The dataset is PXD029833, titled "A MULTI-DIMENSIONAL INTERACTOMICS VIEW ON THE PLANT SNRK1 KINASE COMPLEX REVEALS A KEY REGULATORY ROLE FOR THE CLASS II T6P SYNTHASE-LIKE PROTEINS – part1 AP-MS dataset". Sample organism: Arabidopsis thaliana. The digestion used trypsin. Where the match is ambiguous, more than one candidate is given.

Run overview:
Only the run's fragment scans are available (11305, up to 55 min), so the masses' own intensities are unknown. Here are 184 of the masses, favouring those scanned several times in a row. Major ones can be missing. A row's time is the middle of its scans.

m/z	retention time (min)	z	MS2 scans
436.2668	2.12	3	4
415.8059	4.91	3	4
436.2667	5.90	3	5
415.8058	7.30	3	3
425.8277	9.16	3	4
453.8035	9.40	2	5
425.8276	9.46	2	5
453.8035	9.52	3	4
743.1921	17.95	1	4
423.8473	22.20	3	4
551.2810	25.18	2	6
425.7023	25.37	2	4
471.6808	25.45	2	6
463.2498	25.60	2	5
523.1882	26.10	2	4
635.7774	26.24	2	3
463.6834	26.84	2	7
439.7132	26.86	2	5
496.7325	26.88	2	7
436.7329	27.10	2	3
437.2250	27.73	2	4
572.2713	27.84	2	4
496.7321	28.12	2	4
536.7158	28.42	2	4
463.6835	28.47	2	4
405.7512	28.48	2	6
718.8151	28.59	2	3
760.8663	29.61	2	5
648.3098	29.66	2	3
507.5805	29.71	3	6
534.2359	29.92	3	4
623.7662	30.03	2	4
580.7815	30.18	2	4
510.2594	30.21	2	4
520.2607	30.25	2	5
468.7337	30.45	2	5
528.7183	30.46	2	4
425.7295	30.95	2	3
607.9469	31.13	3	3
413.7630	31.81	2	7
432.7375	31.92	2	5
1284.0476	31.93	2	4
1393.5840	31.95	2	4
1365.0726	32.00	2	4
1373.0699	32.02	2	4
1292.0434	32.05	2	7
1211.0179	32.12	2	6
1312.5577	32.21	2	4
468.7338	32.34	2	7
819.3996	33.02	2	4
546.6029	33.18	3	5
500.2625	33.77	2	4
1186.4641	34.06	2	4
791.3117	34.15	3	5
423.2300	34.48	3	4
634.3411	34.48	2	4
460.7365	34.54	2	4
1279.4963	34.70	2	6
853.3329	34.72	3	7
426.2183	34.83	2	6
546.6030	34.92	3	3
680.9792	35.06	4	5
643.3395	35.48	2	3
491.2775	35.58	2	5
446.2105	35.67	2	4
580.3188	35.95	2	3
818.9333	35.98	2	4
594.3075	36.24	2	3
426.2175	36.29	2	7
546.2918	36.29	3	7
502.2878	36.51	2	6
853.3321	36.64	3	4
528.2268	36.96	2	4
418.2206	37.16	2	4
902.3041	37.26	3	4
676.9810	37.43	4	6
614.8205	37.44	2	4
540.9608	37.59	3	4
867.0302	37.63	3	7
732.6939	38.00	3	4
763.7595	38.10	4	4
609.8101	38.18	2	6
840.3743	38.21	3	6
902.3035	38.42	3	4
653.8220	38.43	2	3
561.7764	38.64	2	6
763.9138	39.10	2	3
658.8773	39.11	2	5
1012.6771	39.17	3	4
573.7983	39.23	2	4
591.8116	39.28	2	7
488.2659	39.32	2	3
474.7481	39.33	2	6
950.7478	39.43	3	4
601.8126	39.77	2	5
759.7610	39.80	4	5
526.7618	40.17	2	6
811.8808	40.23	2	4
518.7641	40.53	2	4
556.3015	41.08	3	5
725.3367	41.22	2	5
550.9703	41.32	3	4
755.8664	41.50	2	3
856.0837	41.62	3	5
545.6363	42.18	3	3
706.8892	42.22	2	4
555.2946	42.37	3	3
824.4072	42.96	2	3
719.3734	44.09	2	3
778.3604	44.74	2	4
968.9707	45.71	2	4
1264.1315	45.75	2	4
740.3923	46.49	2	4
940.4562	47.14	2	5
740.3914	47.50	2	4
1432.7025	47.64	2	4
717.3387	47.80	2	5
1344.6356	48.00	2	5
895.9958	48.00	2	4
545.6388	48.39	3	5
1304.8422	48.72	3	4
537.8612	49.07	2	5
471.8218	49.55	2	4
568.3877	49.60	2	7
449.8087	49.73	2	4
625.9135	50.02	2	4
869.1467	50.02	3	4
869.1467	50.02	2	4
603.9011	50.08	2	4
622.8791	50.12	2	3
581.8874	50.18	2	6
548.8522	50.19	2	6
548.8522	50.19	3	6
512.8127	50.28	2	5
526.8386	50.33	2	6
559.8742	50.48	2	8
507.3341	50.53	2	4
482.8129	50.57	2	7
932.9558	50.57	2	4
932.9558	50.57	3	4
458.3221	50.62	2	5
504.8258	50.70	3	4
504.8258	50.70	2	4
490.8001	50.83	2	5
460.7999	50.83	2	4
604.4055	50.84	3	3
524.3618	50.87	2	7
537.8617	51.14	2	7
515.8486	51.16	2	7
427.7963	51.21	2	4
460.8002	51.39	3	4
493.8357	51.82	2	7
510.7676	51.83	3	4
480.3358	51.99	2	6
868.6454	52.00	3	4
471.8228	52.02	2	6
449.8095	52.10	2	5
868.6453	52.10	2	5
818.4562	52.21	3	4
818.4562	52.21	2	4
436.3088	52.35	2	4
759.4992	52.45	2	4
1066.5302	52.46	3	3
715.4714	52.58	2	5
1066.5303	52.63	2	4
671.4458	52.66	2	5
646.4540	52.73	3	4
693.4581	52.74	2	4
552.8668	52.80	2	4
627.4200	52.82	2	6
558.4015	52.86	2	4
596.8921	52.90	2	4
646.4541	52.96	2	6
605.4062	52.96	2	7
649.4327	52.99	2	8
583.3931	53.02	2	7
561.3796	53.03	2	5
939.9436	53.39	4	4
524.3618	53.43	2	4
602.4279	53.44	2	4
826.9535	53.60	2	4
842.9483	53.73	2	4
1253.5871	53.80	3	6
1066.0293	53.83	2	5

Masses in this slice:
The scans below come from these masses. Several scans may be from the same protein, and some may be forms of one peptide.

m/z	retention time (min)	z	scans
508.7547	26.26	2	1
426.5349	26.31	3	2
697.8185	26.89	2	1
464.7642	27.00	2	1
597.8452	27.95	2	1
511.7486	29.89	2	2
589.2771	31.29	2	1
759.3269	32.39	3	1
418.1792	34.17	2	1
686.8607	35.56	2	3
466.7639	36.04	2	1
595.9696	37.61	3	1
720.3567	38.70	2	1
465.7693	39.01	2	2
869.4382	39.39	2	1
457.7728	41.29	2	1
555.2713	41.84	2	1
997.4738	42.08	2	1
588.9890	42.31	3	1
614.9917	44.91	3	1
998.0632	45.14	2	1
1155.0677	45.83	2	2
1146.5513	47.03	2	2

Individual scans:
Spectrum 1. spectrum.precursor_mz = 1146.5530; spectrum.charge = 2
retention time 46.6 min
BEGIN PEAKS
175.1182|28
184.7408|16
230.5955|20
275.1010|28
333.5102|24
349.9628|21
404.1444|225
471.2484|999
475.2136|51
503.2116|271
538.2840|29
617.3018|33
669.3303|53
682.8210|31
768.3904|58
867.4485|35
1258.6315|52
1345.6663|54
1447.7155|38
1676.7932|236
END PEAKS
Peptide candidates:
* [Gln->pyro-Glu]-QYEVIETTSDIYVVMEYVK (prob. 99%)
Identified fragments: 275.1010 [b_2+], 404.1444 [b_3+], 475.2136 [a_4+], 503.2116 [b_4+], 538.2840 [y_4+], 669.3303 [y_5+], 768.3904 [y_6+], 867.4485 [y_7+], 1258.6315 [y_10+], 1345.6663 [y_11+], 1676.7932 [y_14+]

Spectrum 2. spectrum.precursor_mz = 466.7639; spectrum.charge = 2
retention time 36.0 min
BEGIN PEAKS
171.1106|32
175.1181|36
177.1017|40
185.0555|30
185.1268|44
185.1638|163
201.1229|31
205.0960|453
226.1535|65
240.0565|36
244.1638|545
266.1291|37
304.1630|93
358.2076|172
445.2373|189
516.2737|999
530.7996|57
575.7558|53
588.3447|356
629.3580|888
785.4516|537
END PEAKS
Peptide candidates:
* FGVIASNPK (prob. 99%)
Identified fragments: 177.1017 [a_2+], 185.1268 [int IA], 205.0960 [b_2+], 226.1535 [y_2-H2O+], 244.1638 [y_2+], 304.1630 [b_3+], 358.2076 [y_3+], 445.2373 [y_4+], 516.2737 [y_5+], 629.3580 [y_6+], 785.4516 [y_8+]

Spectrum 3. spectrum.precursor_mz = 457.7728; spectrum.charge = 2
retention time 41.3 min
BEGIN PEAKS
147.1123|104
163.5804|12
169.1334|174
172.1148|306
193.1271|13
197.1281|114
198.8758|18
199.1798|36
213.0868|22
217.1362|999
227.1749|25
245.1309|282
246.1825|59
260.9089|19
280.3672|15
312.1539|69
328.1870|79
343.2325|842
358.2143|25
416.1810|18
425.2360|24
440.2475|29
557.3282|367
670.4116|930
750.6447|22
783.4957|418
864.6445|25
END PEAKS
Peptide candidates:
* MLIVDPVK (prob. 99%)
Identified fragments: 147.1123 [y_1+], 169.1334 [int PV-CO], 197.1281 [int PV], 199.1798 [int LI-CO], 213.0868 [int DP], 217.1362 [a_2+], 227.1749 [int LI], 245.1309 [b_2+], 246.1825 [y_2+], 312.1539 [int VDP], 328.1870 [int IVD], 343.2325 [y_3+], 358.2143 [b_3+], 425.2360 [int IVDP], 440.2475 [y_4-H2O+], 557.3282 [y_5+], 670.4116 [y_6+], 783.4957 [y_7+]

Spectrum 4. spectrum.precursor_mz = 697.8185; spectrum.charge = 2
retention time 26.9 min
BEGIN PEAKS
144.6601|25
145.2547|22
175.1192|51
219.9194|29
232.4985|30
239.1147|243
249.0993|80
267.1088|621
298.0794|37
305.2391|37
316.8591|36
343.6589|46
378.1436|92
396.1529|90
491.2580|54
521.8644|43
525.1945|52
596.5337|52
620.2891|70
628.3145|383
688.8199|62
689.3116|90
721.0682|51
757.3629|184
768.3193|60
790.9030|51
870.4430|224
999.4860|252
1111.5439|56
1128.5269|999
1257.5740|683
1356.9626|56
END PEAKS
Peptide candidates:
* HEEELEHQTSR (prob. 99%)
Identified fragments: 175.1192 [y_1+], 239.1147 [a_2+], 249.0993 [b_2-H2O+], 267.1088 [b_2+], 378.1436 [b_3-H2O+], 396.1529 [b_3+], 491.2580 [y_4+], 525.1945 [b_4+], 620.2891 [y_10-H2O++], 628.3145 [y_5+], 688.8199 [prec-H2O++], 689.3116 [prec-NH3++], 757.3629 [y_6+], 870.4430 [y_7+], 999.4860 [y_8+], 1128.5269 [y_9+], 1257.5740 [y_10+]

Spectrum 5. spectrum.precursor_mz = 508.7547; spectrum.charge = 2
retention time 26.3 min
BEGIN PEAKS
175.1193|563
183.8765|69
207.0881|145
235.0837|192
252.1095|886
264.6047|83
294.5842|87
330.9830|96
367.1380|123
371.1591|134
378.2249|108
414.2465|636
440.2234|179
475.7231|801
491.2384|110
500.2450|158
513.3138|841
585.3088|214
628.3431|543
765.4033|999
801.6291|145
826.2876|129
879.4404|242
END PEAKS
Peptide candidates:
* HNHDVPAAR (prob. 99%)
Identified fragments: 175.1193 [y_1+], 235.0837 [b_2-NH3+], 252.1095 [b_2+], 367.1380 [int NHD], 371.1591 [b_3-H2O+], 414.2465 [y_4+], 440.2234 [y_8++], 500.2450 [prec-NH3++], 513.3138 [y_5+], 628.3431 [y_6+], 765.4033 [y_7+], 879.4404 [y_8+]

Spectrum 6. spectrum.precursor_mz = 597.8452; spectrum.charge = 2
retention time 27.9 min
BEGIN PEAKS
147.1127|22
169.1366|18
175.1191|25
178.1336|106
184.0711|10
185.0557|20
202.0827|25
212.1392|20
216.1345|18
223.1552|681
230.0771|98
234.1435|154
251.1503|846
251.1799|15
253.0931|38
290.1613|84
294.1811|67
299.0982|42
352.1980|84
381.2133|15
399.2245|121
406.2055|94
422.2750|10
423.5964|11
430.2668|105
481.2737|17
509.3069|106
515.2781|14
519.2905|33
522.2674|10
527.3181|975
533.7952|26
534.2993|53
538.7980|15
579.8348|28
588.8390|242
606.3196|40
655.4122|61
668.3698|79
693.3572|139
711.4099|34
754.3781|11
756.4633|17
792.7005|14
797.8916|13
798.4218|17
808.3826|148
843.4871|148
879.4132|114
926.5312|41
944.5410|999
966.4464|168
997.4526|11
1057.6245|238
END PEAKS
Peptide candidates:
* HLTSTKPPVSK (prob. 99%)
Identified fragments: 147.1127 [y_1+], 216.1345 [y_2-H2O+], 223.1552 [a_2+], 234.1435 [y_2+], 251.1503 [b_2+], 294.1811 [int PPV], 352.1980 [b_3+], 381.2133 [int PPVS], 422.2750 [int KPPV], 430.2668 [y_4+], 481.2737 [b_9++], 509.3069 [y_5-H2O+], 522.2674 [b_5-H2O+], 527.3181 [y_5+], 588.8390 [prec-H2O++], 655.4122 [y_6+], 668.3698 [b_6+], 756.4633 [y_7+], 843.4871 [y_8+], 926.5312 [y_9-H2O+], 944.5410 [y_9+], 1057.6245 [y_10+]

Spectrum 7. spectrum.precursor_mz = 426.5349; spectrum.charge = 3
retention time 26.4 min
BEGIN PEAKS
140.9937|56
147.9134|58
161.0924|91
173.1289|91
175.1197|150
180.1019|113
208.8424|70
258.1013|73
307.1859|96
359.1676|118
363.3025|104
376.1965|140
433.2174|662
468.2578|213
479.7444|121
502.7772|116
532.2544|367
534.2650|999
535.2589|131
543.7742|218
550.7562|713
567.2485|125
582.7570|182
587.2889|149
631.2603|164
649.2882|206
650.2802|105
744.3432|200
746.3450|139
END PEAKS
Peptide candidates:
* IM[Oxidation]RDPDTGNSR (prob. 99%)
Identified fragments: 175.1197 [y_1+], 359.1676 [y_3-NH3+], 376.1965 [y_3+], 433.2174 [y_4+], 468.2578 [b_4-CH4SO+], 532.2544 [b_4+], 534.2650 [y_5+], 550.7562 [y_10-CH4SO++], 582.7570 [y_10++], 649.2882 [y_6+], 744.3432 [b_6+], 746.3450 [y_7+]

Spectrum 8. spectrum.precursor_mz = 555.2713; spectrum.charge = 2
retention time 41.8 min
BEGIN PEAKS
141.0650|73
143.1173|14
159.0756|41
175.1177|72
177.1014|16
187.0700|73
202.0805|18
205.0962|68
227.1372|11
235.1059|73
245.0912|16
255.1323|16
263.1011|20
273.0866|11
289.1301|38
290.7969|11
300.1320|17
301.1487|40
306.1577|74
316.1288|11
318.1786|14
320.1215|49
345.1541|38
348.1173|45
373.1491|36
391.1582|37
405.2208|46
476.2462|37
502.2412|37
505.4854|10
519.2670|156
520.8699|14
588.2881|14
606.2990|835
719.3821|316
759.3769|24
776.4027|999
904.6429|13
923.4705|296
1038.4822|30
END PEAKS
Peptide candidates:
* ADFGLSNVMR (prob. 99%)
Identified fragments: 159.0756 [a_2+], 175.1177 [y_1+], 177.1014 [int FG-CO], 187.0700 [b_2+], 202.0805 [int SN], 205.0962 [int FG], 235.1059 [int DF-CO], 263.1011 [int DF], 289.1301 [y_2-NH3+], 301.1487 [int SNV], 306.1577 [y_2+], 316.1288 [b_3-H2O+], 318.1786 [int FGL], 320.1215 [int DFG], 345.1541 [int NVM], 373.1491 [b_4-H2O+], 391.1582 [b_4+], 405.2208 [y_3+], 502.2412 [y_4-NH3+], 519.2670 [y_4+], 588.2881 [y_5-H2O+], 606.2990 [y_5+], 719.3821 [y_6+], 759.3769 [y_7-NH3+], 776.4027 [y_7+], 923.4705 [y_8+]

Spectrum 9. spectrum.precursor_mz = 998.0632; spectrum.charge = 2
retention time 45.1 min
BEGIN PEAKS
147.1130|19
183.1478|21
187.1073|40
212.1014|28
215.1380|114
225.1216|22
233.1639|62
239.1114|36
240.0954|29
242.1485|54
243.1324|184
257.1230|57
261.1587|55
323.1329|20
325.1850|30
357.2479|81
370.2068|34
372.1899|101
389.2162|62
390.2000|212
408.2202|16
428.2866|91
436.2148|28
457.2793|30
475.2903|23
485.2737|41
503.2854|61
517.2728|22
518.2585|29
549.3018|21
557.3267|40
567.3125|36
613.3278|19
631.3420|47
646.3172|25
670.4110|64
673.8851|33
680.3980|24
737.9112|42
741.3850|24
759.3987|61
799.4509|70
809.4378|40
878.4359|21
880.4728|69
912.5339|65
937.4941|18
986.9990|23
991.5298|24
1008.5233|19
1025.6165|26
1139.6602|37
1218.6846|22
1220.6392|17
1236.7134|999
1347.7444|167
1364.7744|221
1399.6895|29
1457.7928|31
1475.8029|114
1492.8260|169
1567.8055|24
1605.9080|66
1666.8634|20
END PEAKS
Peptide candidates:
* EIFLQQPNLLELEAPIK (prob. 99%)
Identified fragments: 147.1130 [y_1+], 212.1014 [int PN], 215.1380 [a_2+], 225.1216 [b_2-H2O+], 233.1639 [int IF-CO], 242.1485 [int LQ], 243.1324 [b_2+], 257.1230 [int QQ], 261.1587 [int IF], 325.1850 [int PNL], 357.2479 [y_3+], 370.2068 [int LQQ], 372.1899 [b_3-H2O+], 389.2162 [int FLQ], 390.2000 [b_3+], 428.2866 [y_4+], 475.2903 [a_4+], 485.2737 [b_4-H2O+], 503.2854 [b_4+], 517.2728 [int FLQQ], 557.3267 [y_5+], 567.3125 [int PNLLE], 613.3278 [b_5-H2O+], 631.3420 [b_5+], 670.4110 [y_6+], 673.8851 [y_12-H2O++], 680.3980 [int PNLLEL], 737.9112 [y_13-H2O++], 741.3850 [b_6-H2O+], 759.3987 [b_6+], 799.4509 [y_7+], 912.5339 [y_8+], 1025.6165 [y_9+], 1139.6602 [y_10+], 1236.7134 [y_11+], 1347.7444 [y_12-NH3+], 1364.7744 [y_12+], 1475.8029 [y_13-NH3+], 1492.8260 [y_13+], 1605.9080 [y_14+]

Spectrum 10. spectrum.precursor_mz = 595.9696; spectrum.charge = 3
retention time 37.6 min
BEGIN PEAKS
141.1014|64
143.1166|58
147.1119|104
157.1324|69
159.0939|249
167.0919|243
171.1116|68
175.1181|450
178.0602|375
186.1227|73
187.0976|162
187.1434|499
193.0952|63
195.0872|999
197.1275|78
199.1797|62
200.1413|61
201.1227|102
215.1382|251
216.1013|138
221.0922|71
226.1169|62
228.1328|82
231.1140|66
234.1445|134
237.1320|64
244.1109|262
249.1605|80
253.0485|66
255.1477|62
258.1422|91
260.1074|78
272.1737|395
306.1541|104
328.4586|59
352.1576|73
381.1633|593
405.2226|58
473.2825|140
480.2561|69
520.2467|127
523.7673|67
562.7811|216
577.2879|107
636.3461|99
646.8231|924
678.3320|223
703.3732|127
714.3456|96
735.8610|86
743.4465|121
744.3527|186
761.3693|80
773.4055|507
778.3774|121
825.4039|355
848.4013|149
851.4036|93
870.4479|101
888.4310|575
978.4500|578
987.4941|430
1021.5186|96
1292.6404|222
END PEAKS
Peptide candidates:
* GHWIPAHVDHYGLGAR (prob. 99%)
Identified fragments: 143.1166 [int GL-CO], 159.0939 [imm W], 167.0919 [a_2+], 171.1116 [int GL], 175.1181 [y_1+], 193.0952 [int YG-CO], 195.0872 [b_2+], 221.0922 [int YG], 228.1328 [int GLG], 237.1320 [int HV], 306.1541 [int PAH], 352.1576 [int HVD], 381.1633 [b_3+], 405.2226 [int PAHV], 473.2825 [y_5+], 520.2467 [int PAHVD], 562.7811 [y_10++], 636.3461 [y_6+], 646.8231 [y_12++], 703.3732 [y_13++], 773.4055 [y_7+], 888.4310 [y_8+], 987.4941 [y_9+], 1292.6404 [y_12+]

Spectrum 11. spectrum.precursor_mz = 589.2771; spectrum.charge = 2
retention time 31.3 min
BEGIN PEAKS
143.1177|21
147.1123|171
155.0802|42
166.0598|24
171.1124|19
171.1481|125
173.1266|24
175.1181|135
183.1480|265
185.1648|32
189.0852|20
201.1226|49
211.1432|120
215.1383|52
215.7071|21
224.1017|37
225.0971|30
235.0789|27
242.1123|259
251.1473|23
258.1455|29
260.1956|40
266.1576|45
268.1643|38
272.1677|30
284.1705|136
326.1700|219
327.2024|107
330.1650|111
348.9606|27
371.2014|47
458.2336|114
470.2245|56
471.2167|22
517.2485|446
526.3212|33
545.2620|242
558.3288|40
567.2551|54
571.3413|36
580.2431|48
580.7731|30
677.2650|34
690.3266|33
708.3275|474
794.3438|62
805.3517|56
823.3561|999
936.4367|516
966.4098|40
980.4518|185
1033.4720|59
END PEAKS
Peptide candidates:
* SGPLDYSSSHK (prob. 99%)
Identified fragments: 147.1123 [y_1+], 155.0802 [int GP], 183.1480 [int PL-CO], 211.1432 [int PL], 224.1017 [b_3-H2O+], 225.0971 [int SH], 242.1123 [b_3+], 266.1576 [y_2-H2O+], 268.1643 [int GPL], 284.1705 [y_2+], 326.1700 [int PLD], 371.2014 [y_3+], 458.2336 [y_4+], 470.2245 [b_5+], 517.2485 [y_9++], 545.2620 [y_5+], 708.3275 [y_6+], 823.3561 [y_7+], 936.4367 [y_8+]

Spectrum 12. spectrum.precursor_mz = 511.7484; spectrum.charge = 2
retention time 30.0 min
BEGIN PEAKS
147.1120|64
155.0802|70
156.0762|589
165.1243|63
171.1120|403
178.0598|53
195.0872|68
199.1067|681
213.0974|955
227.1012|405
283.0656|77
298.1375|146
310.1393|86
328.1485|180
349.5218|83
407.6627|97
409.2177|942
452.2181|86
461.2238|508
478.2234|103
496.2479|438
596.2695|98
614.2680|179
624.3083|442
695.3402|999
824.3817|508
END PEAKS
Peptide candidates:
* TPEAGASPVGH (prob. 99%)
Identified fragments: 156.0762 [y_1+], 171.1120 [a_2+], 195.0872 [y_2-H2O+], 199.1067 [b_2+], 213.0974 [y_2+], 227.1012 [int PE], 298.1375 [int PEA], 310.1393 [b_3-H2O+], 328.1485 [b_3+], 409.2177 [y_4+], 452.2181 [y_10-H2O++], 461.2238 [y_10++], 496.2479 [y_5+], 596.2695 [b_7-H2O+], 614.2680 [b_7+], 624.3083 [y_7+], 695.3402 [y_8+], 824.3817 [y_9+]

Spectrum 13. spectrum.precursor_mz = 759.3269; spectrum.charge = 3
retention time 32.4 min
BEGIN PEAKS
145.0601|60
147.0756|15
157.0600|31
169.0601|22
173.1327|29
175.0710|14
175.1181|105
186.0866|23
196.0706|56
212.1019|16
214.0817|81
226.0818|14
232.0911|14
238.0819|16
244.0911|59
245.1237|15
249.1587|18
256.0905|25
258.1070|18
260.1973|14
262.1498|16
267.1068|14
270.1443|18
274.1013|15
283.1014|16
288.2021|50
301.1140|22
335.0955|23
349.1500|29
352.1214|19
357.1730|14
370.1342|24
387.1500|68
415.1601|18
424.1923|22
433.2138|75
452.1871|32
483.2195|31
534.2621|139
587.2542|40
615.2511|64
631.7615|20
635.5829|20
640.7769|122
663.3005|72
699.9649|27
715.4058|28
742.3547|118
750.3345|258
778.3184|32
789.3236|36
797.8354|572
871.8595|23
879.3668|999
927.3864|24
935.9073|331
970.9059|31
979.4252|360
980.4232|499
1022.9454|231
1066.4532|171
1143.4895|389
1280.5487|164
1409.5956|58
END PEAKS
Peptide candidates:
* GSSSSLYGQEHYTESETGNSR (prob. 99%)
Identified fragments: 145.0601 [b_2+], 147.0756 [int SS-CO], 157.0600 [int SS-H2O], 175.0710 [int SS], 175.1181 [y_1+], 186.0866 [int GQ], 214.0817 [b_3-H2O+], 232.0911 [b_3+], 245.1237 [y_2-NH3+], 258.1070 [int QE], 262.1498 [y_2+], 267.1068 [int EH], 301.1140 [b_4-H2O+], 349.1500 [int YGQ], 433.2138 [y_4+], 452.1871 [int GQEH], 534.2621 [y_5+], 631.7615 [y_11-H2O++], 640.7769 [y_11++], 663.3005 [y_6+], 750.3345 [y_7+], 789.3236 [y_14-NH3++], 797.8354 [y_14++], 871.8595 [b_16++], 879.3668 [y_8+], 927.3864 [y_16-NH3++], 935.9073 [y_16++], 970.9059 [y_17-NH3++], 979.4252 [y_17++], 980.4232 [y_9+], 1022.9454 [y_18++], 1066.4532 [y_19++], 1143.4895 [y_10+], 1280.5487 [y_11+], 1409.5956 [y_12+]

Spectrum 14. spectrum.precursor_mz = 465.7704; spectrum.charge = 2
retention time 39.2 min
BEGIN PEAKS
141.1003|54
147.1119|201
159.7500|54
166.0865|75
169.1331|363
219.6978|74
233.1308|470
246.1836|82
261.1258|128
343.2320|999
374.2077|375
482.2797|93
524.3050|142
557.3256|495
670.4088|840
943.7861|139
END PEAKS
Compared with scan 3, this peptide measures about 16.00 Da heavier. The peaks in common include that scan's y_1+, y_3+, y_5+ and y_6+. Shifted by that mass: that scan's b_2+ to 261.1258, b_3+ to 374.2077.
Peptide candidates:
* M[Oxidation]LIVDPVK (prob. 99%)
Identified fragments: 147.1119 [y_1+], 233.1308 [a_2+], 261.1258 [b_2+], 343.2320 [y_3+], 374.2077 [b_3+], 524.3050 [b_5-CH4SO+], 557.3256 [y_5+], 670.4088 [y_6+]

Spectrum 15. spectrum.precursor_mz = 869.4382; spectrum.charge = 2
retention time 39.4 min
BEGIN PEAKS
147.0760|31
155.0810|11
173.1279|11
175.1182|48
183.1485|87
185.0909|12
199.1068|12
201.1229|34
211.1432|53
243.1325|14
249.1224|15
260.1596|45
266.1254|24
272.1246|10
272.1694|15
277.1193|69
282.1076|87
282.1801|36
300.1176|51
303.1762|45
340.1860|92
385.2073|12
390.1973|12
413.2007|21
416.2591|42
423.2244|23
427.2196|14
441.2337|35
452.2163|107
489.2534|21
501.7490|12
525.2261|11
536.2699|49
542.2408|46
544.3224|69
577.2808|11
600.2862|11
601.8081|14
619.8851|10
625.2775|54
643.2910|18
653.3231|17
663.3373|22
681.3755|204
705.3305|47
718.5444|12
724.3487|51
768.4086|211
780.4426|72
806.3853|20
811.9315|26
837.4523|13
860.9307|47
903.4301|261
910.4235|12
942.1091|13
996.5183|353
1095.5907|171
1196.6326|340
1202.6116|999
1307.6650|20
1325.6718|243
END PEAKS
Peptide candidates:
* DSPIETVESVHQIQR (prob. 99%)
Identified fragments: 173.1279 [int TV-CO], 175.1182 [y_1+], 183.1485 [int PI-CO], 185.0909 [int SP], 201.1229 [int TV], 211.1432 [int PI], 243.1325 [int IE], 266.1254 [int HQ], 272.1246 [a_3+], 282.1076 [b_3-H2O+], 300.1176 [b_3+], 303.1762 [y_2+], 340.1860 [int PIE], 385.2073 [a_4+], 413.2007 [b_4+], 416.2591 [y_3+], 427.2196 [int SPIE], 441.2337 [int PIET], 542.2408 [b_5+], 544.3224 [y_4+], 625.2775 [b_6-H2O+], 643.2910 [b_6+], 663.3373 [y_11++], 681.3755 [y_5+], 724.3487 [b_7-H2O+], 768.4086 [y_13++], 780.4426 [y_6+], 811.9315 [y_14++], 860.9307 [prec-NH3++], 996.5183 [y_8+], 1095.5907 [y_9+], 1196.6326 [y_10+], 1307.6650 [y_11-H2O+], 1325.6718 [y_11+]

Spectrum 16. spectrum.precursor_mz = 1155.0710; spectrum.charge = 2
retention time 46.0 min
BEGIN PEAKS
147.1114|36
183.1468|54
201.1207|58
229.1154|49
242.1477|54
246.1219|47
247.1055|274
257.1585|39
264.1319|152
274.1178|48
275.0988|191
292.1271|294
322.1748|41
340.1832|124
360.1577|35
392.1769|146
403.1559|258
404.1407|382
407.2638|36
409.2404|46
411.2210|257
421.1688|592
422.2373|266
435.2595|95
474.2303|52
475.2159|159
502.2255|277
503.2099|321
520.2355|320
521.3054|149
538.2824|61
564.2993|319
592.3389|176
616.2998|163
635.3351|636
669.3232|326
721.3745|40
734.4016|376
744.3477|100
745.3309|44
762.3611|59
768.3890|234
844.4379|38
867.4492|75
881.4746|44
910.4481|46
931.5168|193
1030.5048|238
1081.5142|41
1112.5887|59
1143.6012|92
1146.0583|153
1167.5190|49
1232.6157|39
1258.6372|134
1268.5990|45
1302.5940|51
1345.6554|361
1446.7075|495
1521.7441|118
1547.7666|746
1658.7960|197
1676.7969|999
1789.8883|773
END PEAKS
Against scan 1, the neutral mass is about 17.04 Da heavier. The peaks in common include that scan's y_4+, y_5+, y_6+, y_7+, y_10+, y_11+ and y_14+. Shifted by that mass: scan 1's b_4+ to 520.2355.
Peptide candidates:
* QYEVIETTSDIYVVMEYVK (prob. 99%)
Identified fragments: 147.1114 [y_1+], 201.1207 [int EV-CO], 229.1154 [int EV], 264.1319 [a_2+], 274.1178 [b_2-H2O+], 275.0988 [b_2-NH3+], 292.1271 [b_2+], 360.1577 [int VME], 392.1769 [int YEV], 403.1559 [b_3-H2O+], 404.1407 [b_3-NH3+], 409.2404 [y_3+], 421.1688 [b_3+], 502.2255 [b_4-H2O+], 503.2099 [b_4-NH3+], 520.2355 [b_4+], 538.2824 [y_4+], 616.2998 [b_5-NH3+], 669.3232 [y_5+], 744.3477 [b_6-H2O+], 745.3309 [b_6-NH3+], 762.3611 [b_6+], 768.3890 [y_6+], 867.4492 [y_7+], 1143.6012 [y_9+], 1146.0583 [prec-H2O++], 1258.6372 [y_10+], 1345.6554 [y_11+], 1446.7075 [y_12+], 1547.7666 [y_13+], 1658.7960 [y_14-H2O+], 1676.7969 [y_14+], 1789.8883 [y_15+]

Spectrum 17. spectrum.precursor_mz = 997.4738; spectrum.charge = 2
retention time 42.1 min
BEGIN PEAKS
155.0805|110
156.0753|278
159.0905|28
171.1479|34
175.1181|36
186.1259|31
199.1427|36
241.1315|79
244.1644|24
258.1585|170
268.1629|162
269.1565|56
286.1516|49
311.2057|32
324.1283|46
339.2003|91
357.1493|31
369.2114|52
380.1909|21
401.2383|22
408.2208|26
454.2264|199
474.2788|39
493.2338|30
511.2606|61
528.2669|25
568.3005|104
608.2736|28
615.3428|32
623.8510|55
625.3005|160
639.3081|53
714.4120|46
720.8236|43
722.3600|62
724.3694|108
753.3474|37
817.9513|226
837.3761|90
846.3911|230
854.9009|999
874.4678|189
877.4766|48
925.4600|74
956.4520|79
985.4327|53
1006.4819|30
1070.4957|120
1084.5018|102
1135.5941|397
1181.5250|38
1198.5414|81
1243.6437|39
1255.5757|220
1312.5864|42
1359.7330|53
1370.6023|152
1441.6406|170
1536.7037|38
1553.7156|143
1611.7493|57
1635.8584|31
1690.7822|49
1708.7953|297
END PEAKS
Peptide candidates:
* WVPGLADGQNTMVNNQLH (prob. 90%)
Identified fragments: 155.0805 [int PG], 156.0753 [y_1+], 159.0905 [imm W], 258.1585 [a_2+], 268.1629 [int PGL], 269.1565 [y_2+], 286.1516 [b_2+], 339.2003 [int PGLA], 357.1493 [int NNQ], 380.1909 [y_3-NH3+], 454.2264 [int PGLAD], 511.2606 [y_4+], 608.2736 [y_5-NH3+], 625.3005 [y_5+], 724.3694 [y_6+], 846.3911 [y_16-NH3++], 854.9009 [y_16++], 956.4520 [y_8+], 1070.4957 [y_9+], 1181.5250 [y_10-NH3+], 1198.5414 [y_10+], 1255.5757 [y_11+], 1370.6023 [y_12+], 1441.6406 [y_13+], 1536.7037 [y_14-H2O+], 1611.7493 [y_15+], 1690.7822 [y_16-H2O+], 1708.7953 [y_16+]

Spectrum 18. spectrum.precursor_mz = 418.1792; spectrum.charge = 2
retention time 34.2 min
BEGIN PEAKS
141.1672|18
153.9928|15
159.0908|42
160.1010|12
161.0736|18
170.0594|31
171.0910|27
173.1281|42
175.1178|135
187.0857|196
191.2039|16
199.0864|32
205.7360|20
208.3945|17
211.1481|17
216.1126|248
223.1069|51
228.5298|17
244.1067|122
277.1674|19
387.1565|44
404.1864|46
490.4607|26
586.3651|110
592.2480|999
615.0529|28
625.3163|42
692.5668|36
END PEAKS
Peptide candidates:
* GWGMNDR (prob. 55%)
Identified fragments: 159.0908 [imm W], 175.1178 [y_1+], 216.1126 [a_2+], 244.1067 [b_2+], 387.1565 [y_3-NH3+], 404.1864 [y_3+], 592.2480 [y_5+]

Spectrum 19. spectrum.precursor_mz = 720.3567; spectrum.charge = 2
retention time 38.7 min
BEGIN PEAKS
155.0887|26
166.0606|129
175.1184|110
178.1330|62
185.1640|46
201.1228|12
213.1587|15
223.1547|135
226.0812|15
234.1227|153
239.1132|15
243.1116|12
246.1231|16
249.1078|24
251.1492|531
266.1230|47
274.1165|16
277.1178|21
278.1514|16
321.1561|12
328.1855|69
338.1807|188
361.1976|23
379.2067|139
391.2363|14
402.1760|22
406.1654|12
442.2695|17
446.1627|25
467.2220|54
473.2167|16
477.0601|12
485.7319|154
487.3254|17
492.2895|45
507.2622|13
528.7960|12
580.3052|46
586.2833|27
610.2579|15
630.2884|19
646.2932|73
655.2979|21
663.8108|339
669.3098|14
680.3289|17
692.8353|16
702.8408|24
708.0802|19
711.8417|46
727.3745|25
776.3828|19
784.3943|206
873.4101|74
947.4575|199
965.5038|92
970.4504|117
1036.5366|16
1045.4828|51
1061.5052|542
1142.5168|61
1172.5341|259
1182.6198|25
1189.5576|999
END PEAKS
Peptide candidates:
* LHQNYGFIEYR (prob. 99%)
Identified fragments: 175.1184 [y_1+], 223.1547 [a_2+], 251.1492 [b_2+], 266.1230 [int HQ], 321.1561 [y_2-NH3+], 338.1807 [y_2+], 361.1976 [b_3-H2O+], 379.2067 [b_3+], 467.2220 [y_3+], 580.3052 [y_4+], 586.2833 [y_9-H2O++], 655.2979 [y_10-NH3++], 663.8108 [y_10++], 711.8417 [prec-NH3++], 727.3745 [y_5+], 784.3943 [y_6+], 947.4575 [y_7+], 1061.5052 [y_8+], 1172.5341 [y_9-NH3+], 1189.5576 [y_9+]

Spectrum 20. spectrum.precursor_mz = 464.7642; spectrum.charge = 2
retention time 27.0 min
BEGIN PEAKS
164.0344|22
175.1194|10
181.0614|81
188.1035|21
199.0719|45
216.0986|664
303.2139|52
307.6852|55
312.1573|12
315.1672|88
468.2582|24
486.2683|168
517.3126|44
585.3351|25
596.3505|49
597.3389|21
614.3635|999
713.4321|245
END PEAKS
Peptide candidates:
* SQVPVDRK (prob. 99%)
Identified fragments: 188.1035 [a_2+], 199.0719 [b_2-NH3+], 216.0986 [b_2+], 303.2139 [y_2+], 307.6852 [y_5++], 312.1573 [int PVD], 315.1672 [b_3+], 468.2582 [int PVDR], 517.3126 [y_4+], 596.3505 [y_5-H2O+], 597.3389 [y_5-NH3+], 614.3635 [y_5+], 713.4321 [y_6+]

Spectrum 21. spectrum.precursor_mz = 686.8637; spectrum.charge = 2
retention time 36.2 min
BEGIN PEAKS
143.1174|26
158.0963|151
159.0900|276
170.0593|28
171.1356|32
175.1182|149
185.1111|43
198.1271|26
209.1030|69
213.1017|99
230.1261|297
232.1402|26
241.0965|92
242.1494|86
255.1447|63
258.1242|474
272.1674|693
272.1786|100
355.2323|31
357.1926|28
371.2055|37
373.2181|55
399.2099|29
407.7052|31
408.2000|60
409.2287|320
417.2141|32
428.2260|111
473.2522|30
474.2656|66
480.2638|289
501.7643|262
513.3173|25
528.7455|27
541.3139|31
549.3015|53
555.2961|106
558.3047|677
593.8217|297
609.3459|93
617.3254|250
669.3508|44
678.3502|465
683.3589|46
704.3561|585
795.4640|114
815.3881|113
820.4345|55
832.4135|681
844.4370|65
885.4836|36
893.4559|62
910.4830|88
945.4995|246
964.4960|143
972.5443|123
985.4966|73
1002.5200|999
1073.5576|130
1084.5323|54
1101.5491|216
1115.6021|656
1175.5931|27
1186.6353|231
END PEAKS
Peptide candidates:
* WALGLQSHAHPR (prob. 99%)
Identified fragments: 159.0900 [imm W], 175.1182 [y_1+], 209.1030 [int HA], 230.1261 [a_2+], 242.1494 [int LQ], 255.1447 [y_2-NH3+], 258.1242 [b_2+], 272.1674 [y_2+], 355.2323 [int ALGL], 371.2055 [b_3+], 407.7052 [y_7-H2O++], 408.2000 [y_7-NH3++], 409.2287 [y_3+], 428.2260 [b_4+], 473.2522 [y_8++], 480.2638 [y_4+], 501.7643 [y_9++], 513.3173 [a_5+], 541.3139 [b_5+], 549.3015 [y_10-H2O++], 558.3047 [y_10++], 593.8217 [y_11++], 617.3254 [y_5+], 678.3502 [prec-NH3++], 704.3561 [y_6+], 815.3881 [y_7-NH3+], 832.4135 [y_7+], 893.4559 [b_8+], 945.4995 [y_8+], 964.4960 [b_9+], 985.4966 [y_9-NH3+], 1002.5200 [y_9+], 1073.5576 [a_10+], 1084.5323 [b_10-NH3+], 1101.5491 [b_10+], 1115.6021 [y_10+], 1186.6353 [y_11+]

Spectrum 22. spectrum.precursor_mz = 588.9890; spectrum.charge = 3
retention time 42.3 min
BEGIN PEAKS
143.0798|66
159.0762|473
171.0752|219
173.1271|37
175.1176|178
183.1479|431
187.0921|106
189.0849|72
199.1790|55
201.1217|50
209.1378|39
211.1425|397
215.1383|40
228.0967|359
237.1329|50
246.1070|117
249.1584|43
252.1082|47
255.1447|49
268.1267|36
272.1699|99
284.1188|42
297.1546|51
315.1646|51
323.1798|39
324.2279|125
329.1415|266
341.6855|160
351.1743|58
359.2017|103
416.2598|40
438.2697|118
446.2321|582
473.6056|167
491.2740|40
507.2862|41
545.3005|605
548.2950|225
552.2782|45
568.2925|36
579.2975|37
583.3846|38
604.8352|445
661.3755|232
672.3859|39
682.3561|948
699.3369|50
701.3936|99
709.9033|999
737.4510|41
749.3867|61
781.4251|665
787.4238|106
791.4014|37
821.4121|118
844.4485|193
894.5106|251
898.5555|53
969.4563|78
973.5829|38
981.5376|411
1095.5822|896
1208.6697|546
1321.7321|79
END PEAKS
Peptide candidates:
* SASTPLLNSLVHVSSPR (prob. 99%)
Identified fragments: 159.0762 [b_2+], 171.0752 [int ST-H2O], 173.1271 [int SL-CO], 175.1176 [y_1+], 183.1479 [int PL-CO], 189.0849 [int ST], 201.1217 [int SL], 209.1378 [int VH-CO], 211.1425 [int PL], 228.0967 [b_3-H2O+], 237.1329 [int VH], 246.1070 [b_3+], 255.1447 [y_2-NH3+], 272.1699 [y_2+], 297.1546 [int LNS-H2O], 315.1646 [int LNS], 324.2279 [int PLL], 329.1415 [b_4-H2O+], 341.6855 [y_6++], 359.2017 [y_3+], 438.2697 [int PLLN], 446.2321 [y_4+], 491.2740 [y_9++], 507.2862 [y_14+++], 545.3005 [y_5+], 548.2950 [y_10++], 604.8352 [y_11++], 661.3755 [y_12++], 682.3561 [y_6+], 701.3936 [y_13-NH3++], 709.9033 [y_13++], 781.4251 [y_7+], 894.5106 [y_8+], 981.5376 [y_9+], 1095.5822 [y_10+], 1208.6697 [y_11+]

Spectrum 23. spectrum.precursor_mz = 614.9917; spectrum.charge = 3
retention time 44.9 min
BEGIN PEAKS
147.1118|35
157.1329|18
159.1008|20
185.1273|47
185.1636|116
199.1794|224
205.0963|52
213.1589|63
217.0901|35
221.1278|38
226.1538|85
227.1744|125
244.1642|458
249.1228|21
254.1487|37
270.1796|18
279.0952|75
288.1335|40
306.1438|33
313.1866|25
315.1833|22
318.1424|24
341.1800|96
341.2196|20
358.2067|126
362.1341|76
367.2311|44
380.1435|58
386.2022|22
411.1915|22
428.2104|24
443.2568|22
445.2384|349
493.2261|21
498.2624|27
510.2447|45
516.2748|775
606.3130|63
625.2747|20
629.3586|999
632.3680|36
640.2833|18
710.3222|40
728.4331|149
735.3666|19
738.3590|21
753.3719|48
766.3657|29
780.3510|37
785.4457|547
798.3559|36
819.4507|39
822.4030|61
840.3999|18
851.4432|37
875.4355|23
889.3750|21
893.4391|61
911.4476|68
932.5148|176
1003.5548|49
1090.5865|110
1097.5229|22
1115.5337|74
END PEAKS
Relative to scan 2, this peptide measures about 910.44 Da heavier. Recurring here: scan 2's y_2+, y_3+, y_4+, y_5+, y_6+ and y_8+. Shifted by that mass: that scan's b_2+ to 1115.5337 (b_10+ here).
Peptide candidates:
* LLYDTFSAFGVIASNPK (prob. 99%)
Identified fragments: 147.1118 [y_1+], 157.1329 [int IA-CO], 185.1273 [int IA], 185.1636 [int VI-CO], 199.1794 [a_2+], 205.0963 [int FG], 213.1589 [int VI], 221.1278 [int TF-CO], 226.1538 [y_2-H2O+], 227.1744 [b_2+], 244.1642 [y_2+], 249.1228 [int TF], 270.1796 [int GVI], 279.0952 [int YD], 288.1335 [int FSA-H2O], 306.1438 [int FSA], 315.1833 [y_6++], 341.1800 [y_3-NH3+], 341.2196 [int GVIA], 358.2067 [y_3+], 362.1341 [int YDT-H2O], 380.1435 [int YDT], 386.2022 [int IASN], 428.2104 [y_4-NH3+], 445.2384 [y_4+], 493.2261 [int LYDT], 498.2624 [y_5-H2O+], 516.2748 [y_5+], 606.3130 [b_5+], 629.3586 [y_6+], 728.4331 [y_7+], 735.3666 [b_6-H2O+], 753.3719 [b_6+], 785.4457 [y_8+], 822.4030 [b_7-H2O+], 893.4391 [b_8-H2O+], 911.4476 [b_8+], 932.5148 [y_9+], 1003.5548 [y_10+], 1090.5865 [y_11+], 1097.5229 [b_10-H2O+], 1115.5337 [b_10+]

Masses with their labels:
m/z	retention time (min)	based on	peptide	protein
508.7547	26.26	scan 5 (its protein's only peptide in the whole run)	HNHDVPAAR	WRKY3 (or a close relative) (rests on one peptide)
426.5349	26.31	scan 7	IM[Oxidation]RDPDTGNSR	Splicing factor 3B subunit 4 (A0A7G2E980)
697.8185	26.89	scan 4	HEEELEHQTSR	Tetratricopeptide repeat (TPR)-like superfamily protein (F4K464)
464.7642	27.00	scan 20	SQVPVDRK	KIN11
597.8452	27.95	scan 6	HLTSTKPPVSK	Tetratricopeptide repeat (TPR)-like superfamily protein (F4K464)
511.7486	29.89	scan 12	TPEAGASPVGH	KIN11
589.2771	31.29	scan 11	SGPLDYSSSHK	NAP1
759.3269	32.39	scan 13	GSSSSLYGQEHYTESETGNSR	NAP1
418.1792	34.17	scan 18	GWGMNDR (uncertain)	TOPP1 (or a close relative), if the peptide is right
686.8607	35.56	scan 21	WALGLQSHAHPR	KIN11
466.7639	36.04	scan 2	FGVIASNPK	Splicing factor 3B subunit 4 (A0A7G2E980)
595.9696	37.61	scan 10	GHWIPAHVDHYGLGAR	KIN11
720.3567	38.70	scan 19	LHQNYGFIEYR	Splicing factor 3B subunit 4 (A0A7G2E980)
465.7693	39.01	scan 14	M[Oxidation]LIVDPVK	KIN11
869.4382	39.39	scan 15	DSPIETVESVHQIQR	Tetratricopeptide repeat (TPR)-like superfamily protein (F4K464)
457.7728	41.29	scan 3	MLIVDPVK	KIN11
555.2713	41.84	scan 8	ADFGLSNVMR	KIN11
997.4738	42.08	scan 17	WVPGLADGQNTMVNNQLH	KIN11
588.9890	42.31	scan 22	SASTPLLNSLVHVSSPR	Tetratricopeptide repeat (TPR)-like superfamily protein (F4K464)
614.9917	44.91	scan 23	LLYDTFSAFGVIASNPK	Splicing factor 3B subunit 4 (A0A7G2E980)
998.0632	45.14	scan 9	EIFLQQPNLLELEAPIK	TOPP1 (or a close relative)
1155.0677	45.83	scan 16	QYEVIETTSDIYVVMEYVK	KIN11
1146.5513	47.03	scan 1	[Gln->pyro-Glu]-QYEVIETTSDIYVVMEYVK	KIN11

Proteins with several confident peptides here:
- Scans 1, 3, 8, 10, 12, 14, 16, 17, 20 and 21: 8 peptides of SNF1-related protein kinase catalytic subunit alpha KIN11 (KIN11, P92958). These scans cover residues 83-101, 160-169, 252-259, 360-404 and 433-450 of its 512 residues.
- Scans 2, 7, 19 and 23: 4 peptides of Splicing factor 3B subunit 4 (AT9943_LOCUS7050, A0A7G2E980). These scans cover residues 448-458 and 511-538 of its 761 residues.
- Scans 4, 6, 15 and 22: 4 peptides of Tetratricopeptide repeat (TPR)-like superfamily protein (At5g20190, F4K464). These scans cover residues 5-36, 77-87 and 266-276 of its 290 residues.
- Scans 11 and 13: 2 peptides of Protein NAP1 (NAP1, Q5S2C4). These scans cover residues 1348-1368 and 1385-1395 of its 1425 residues.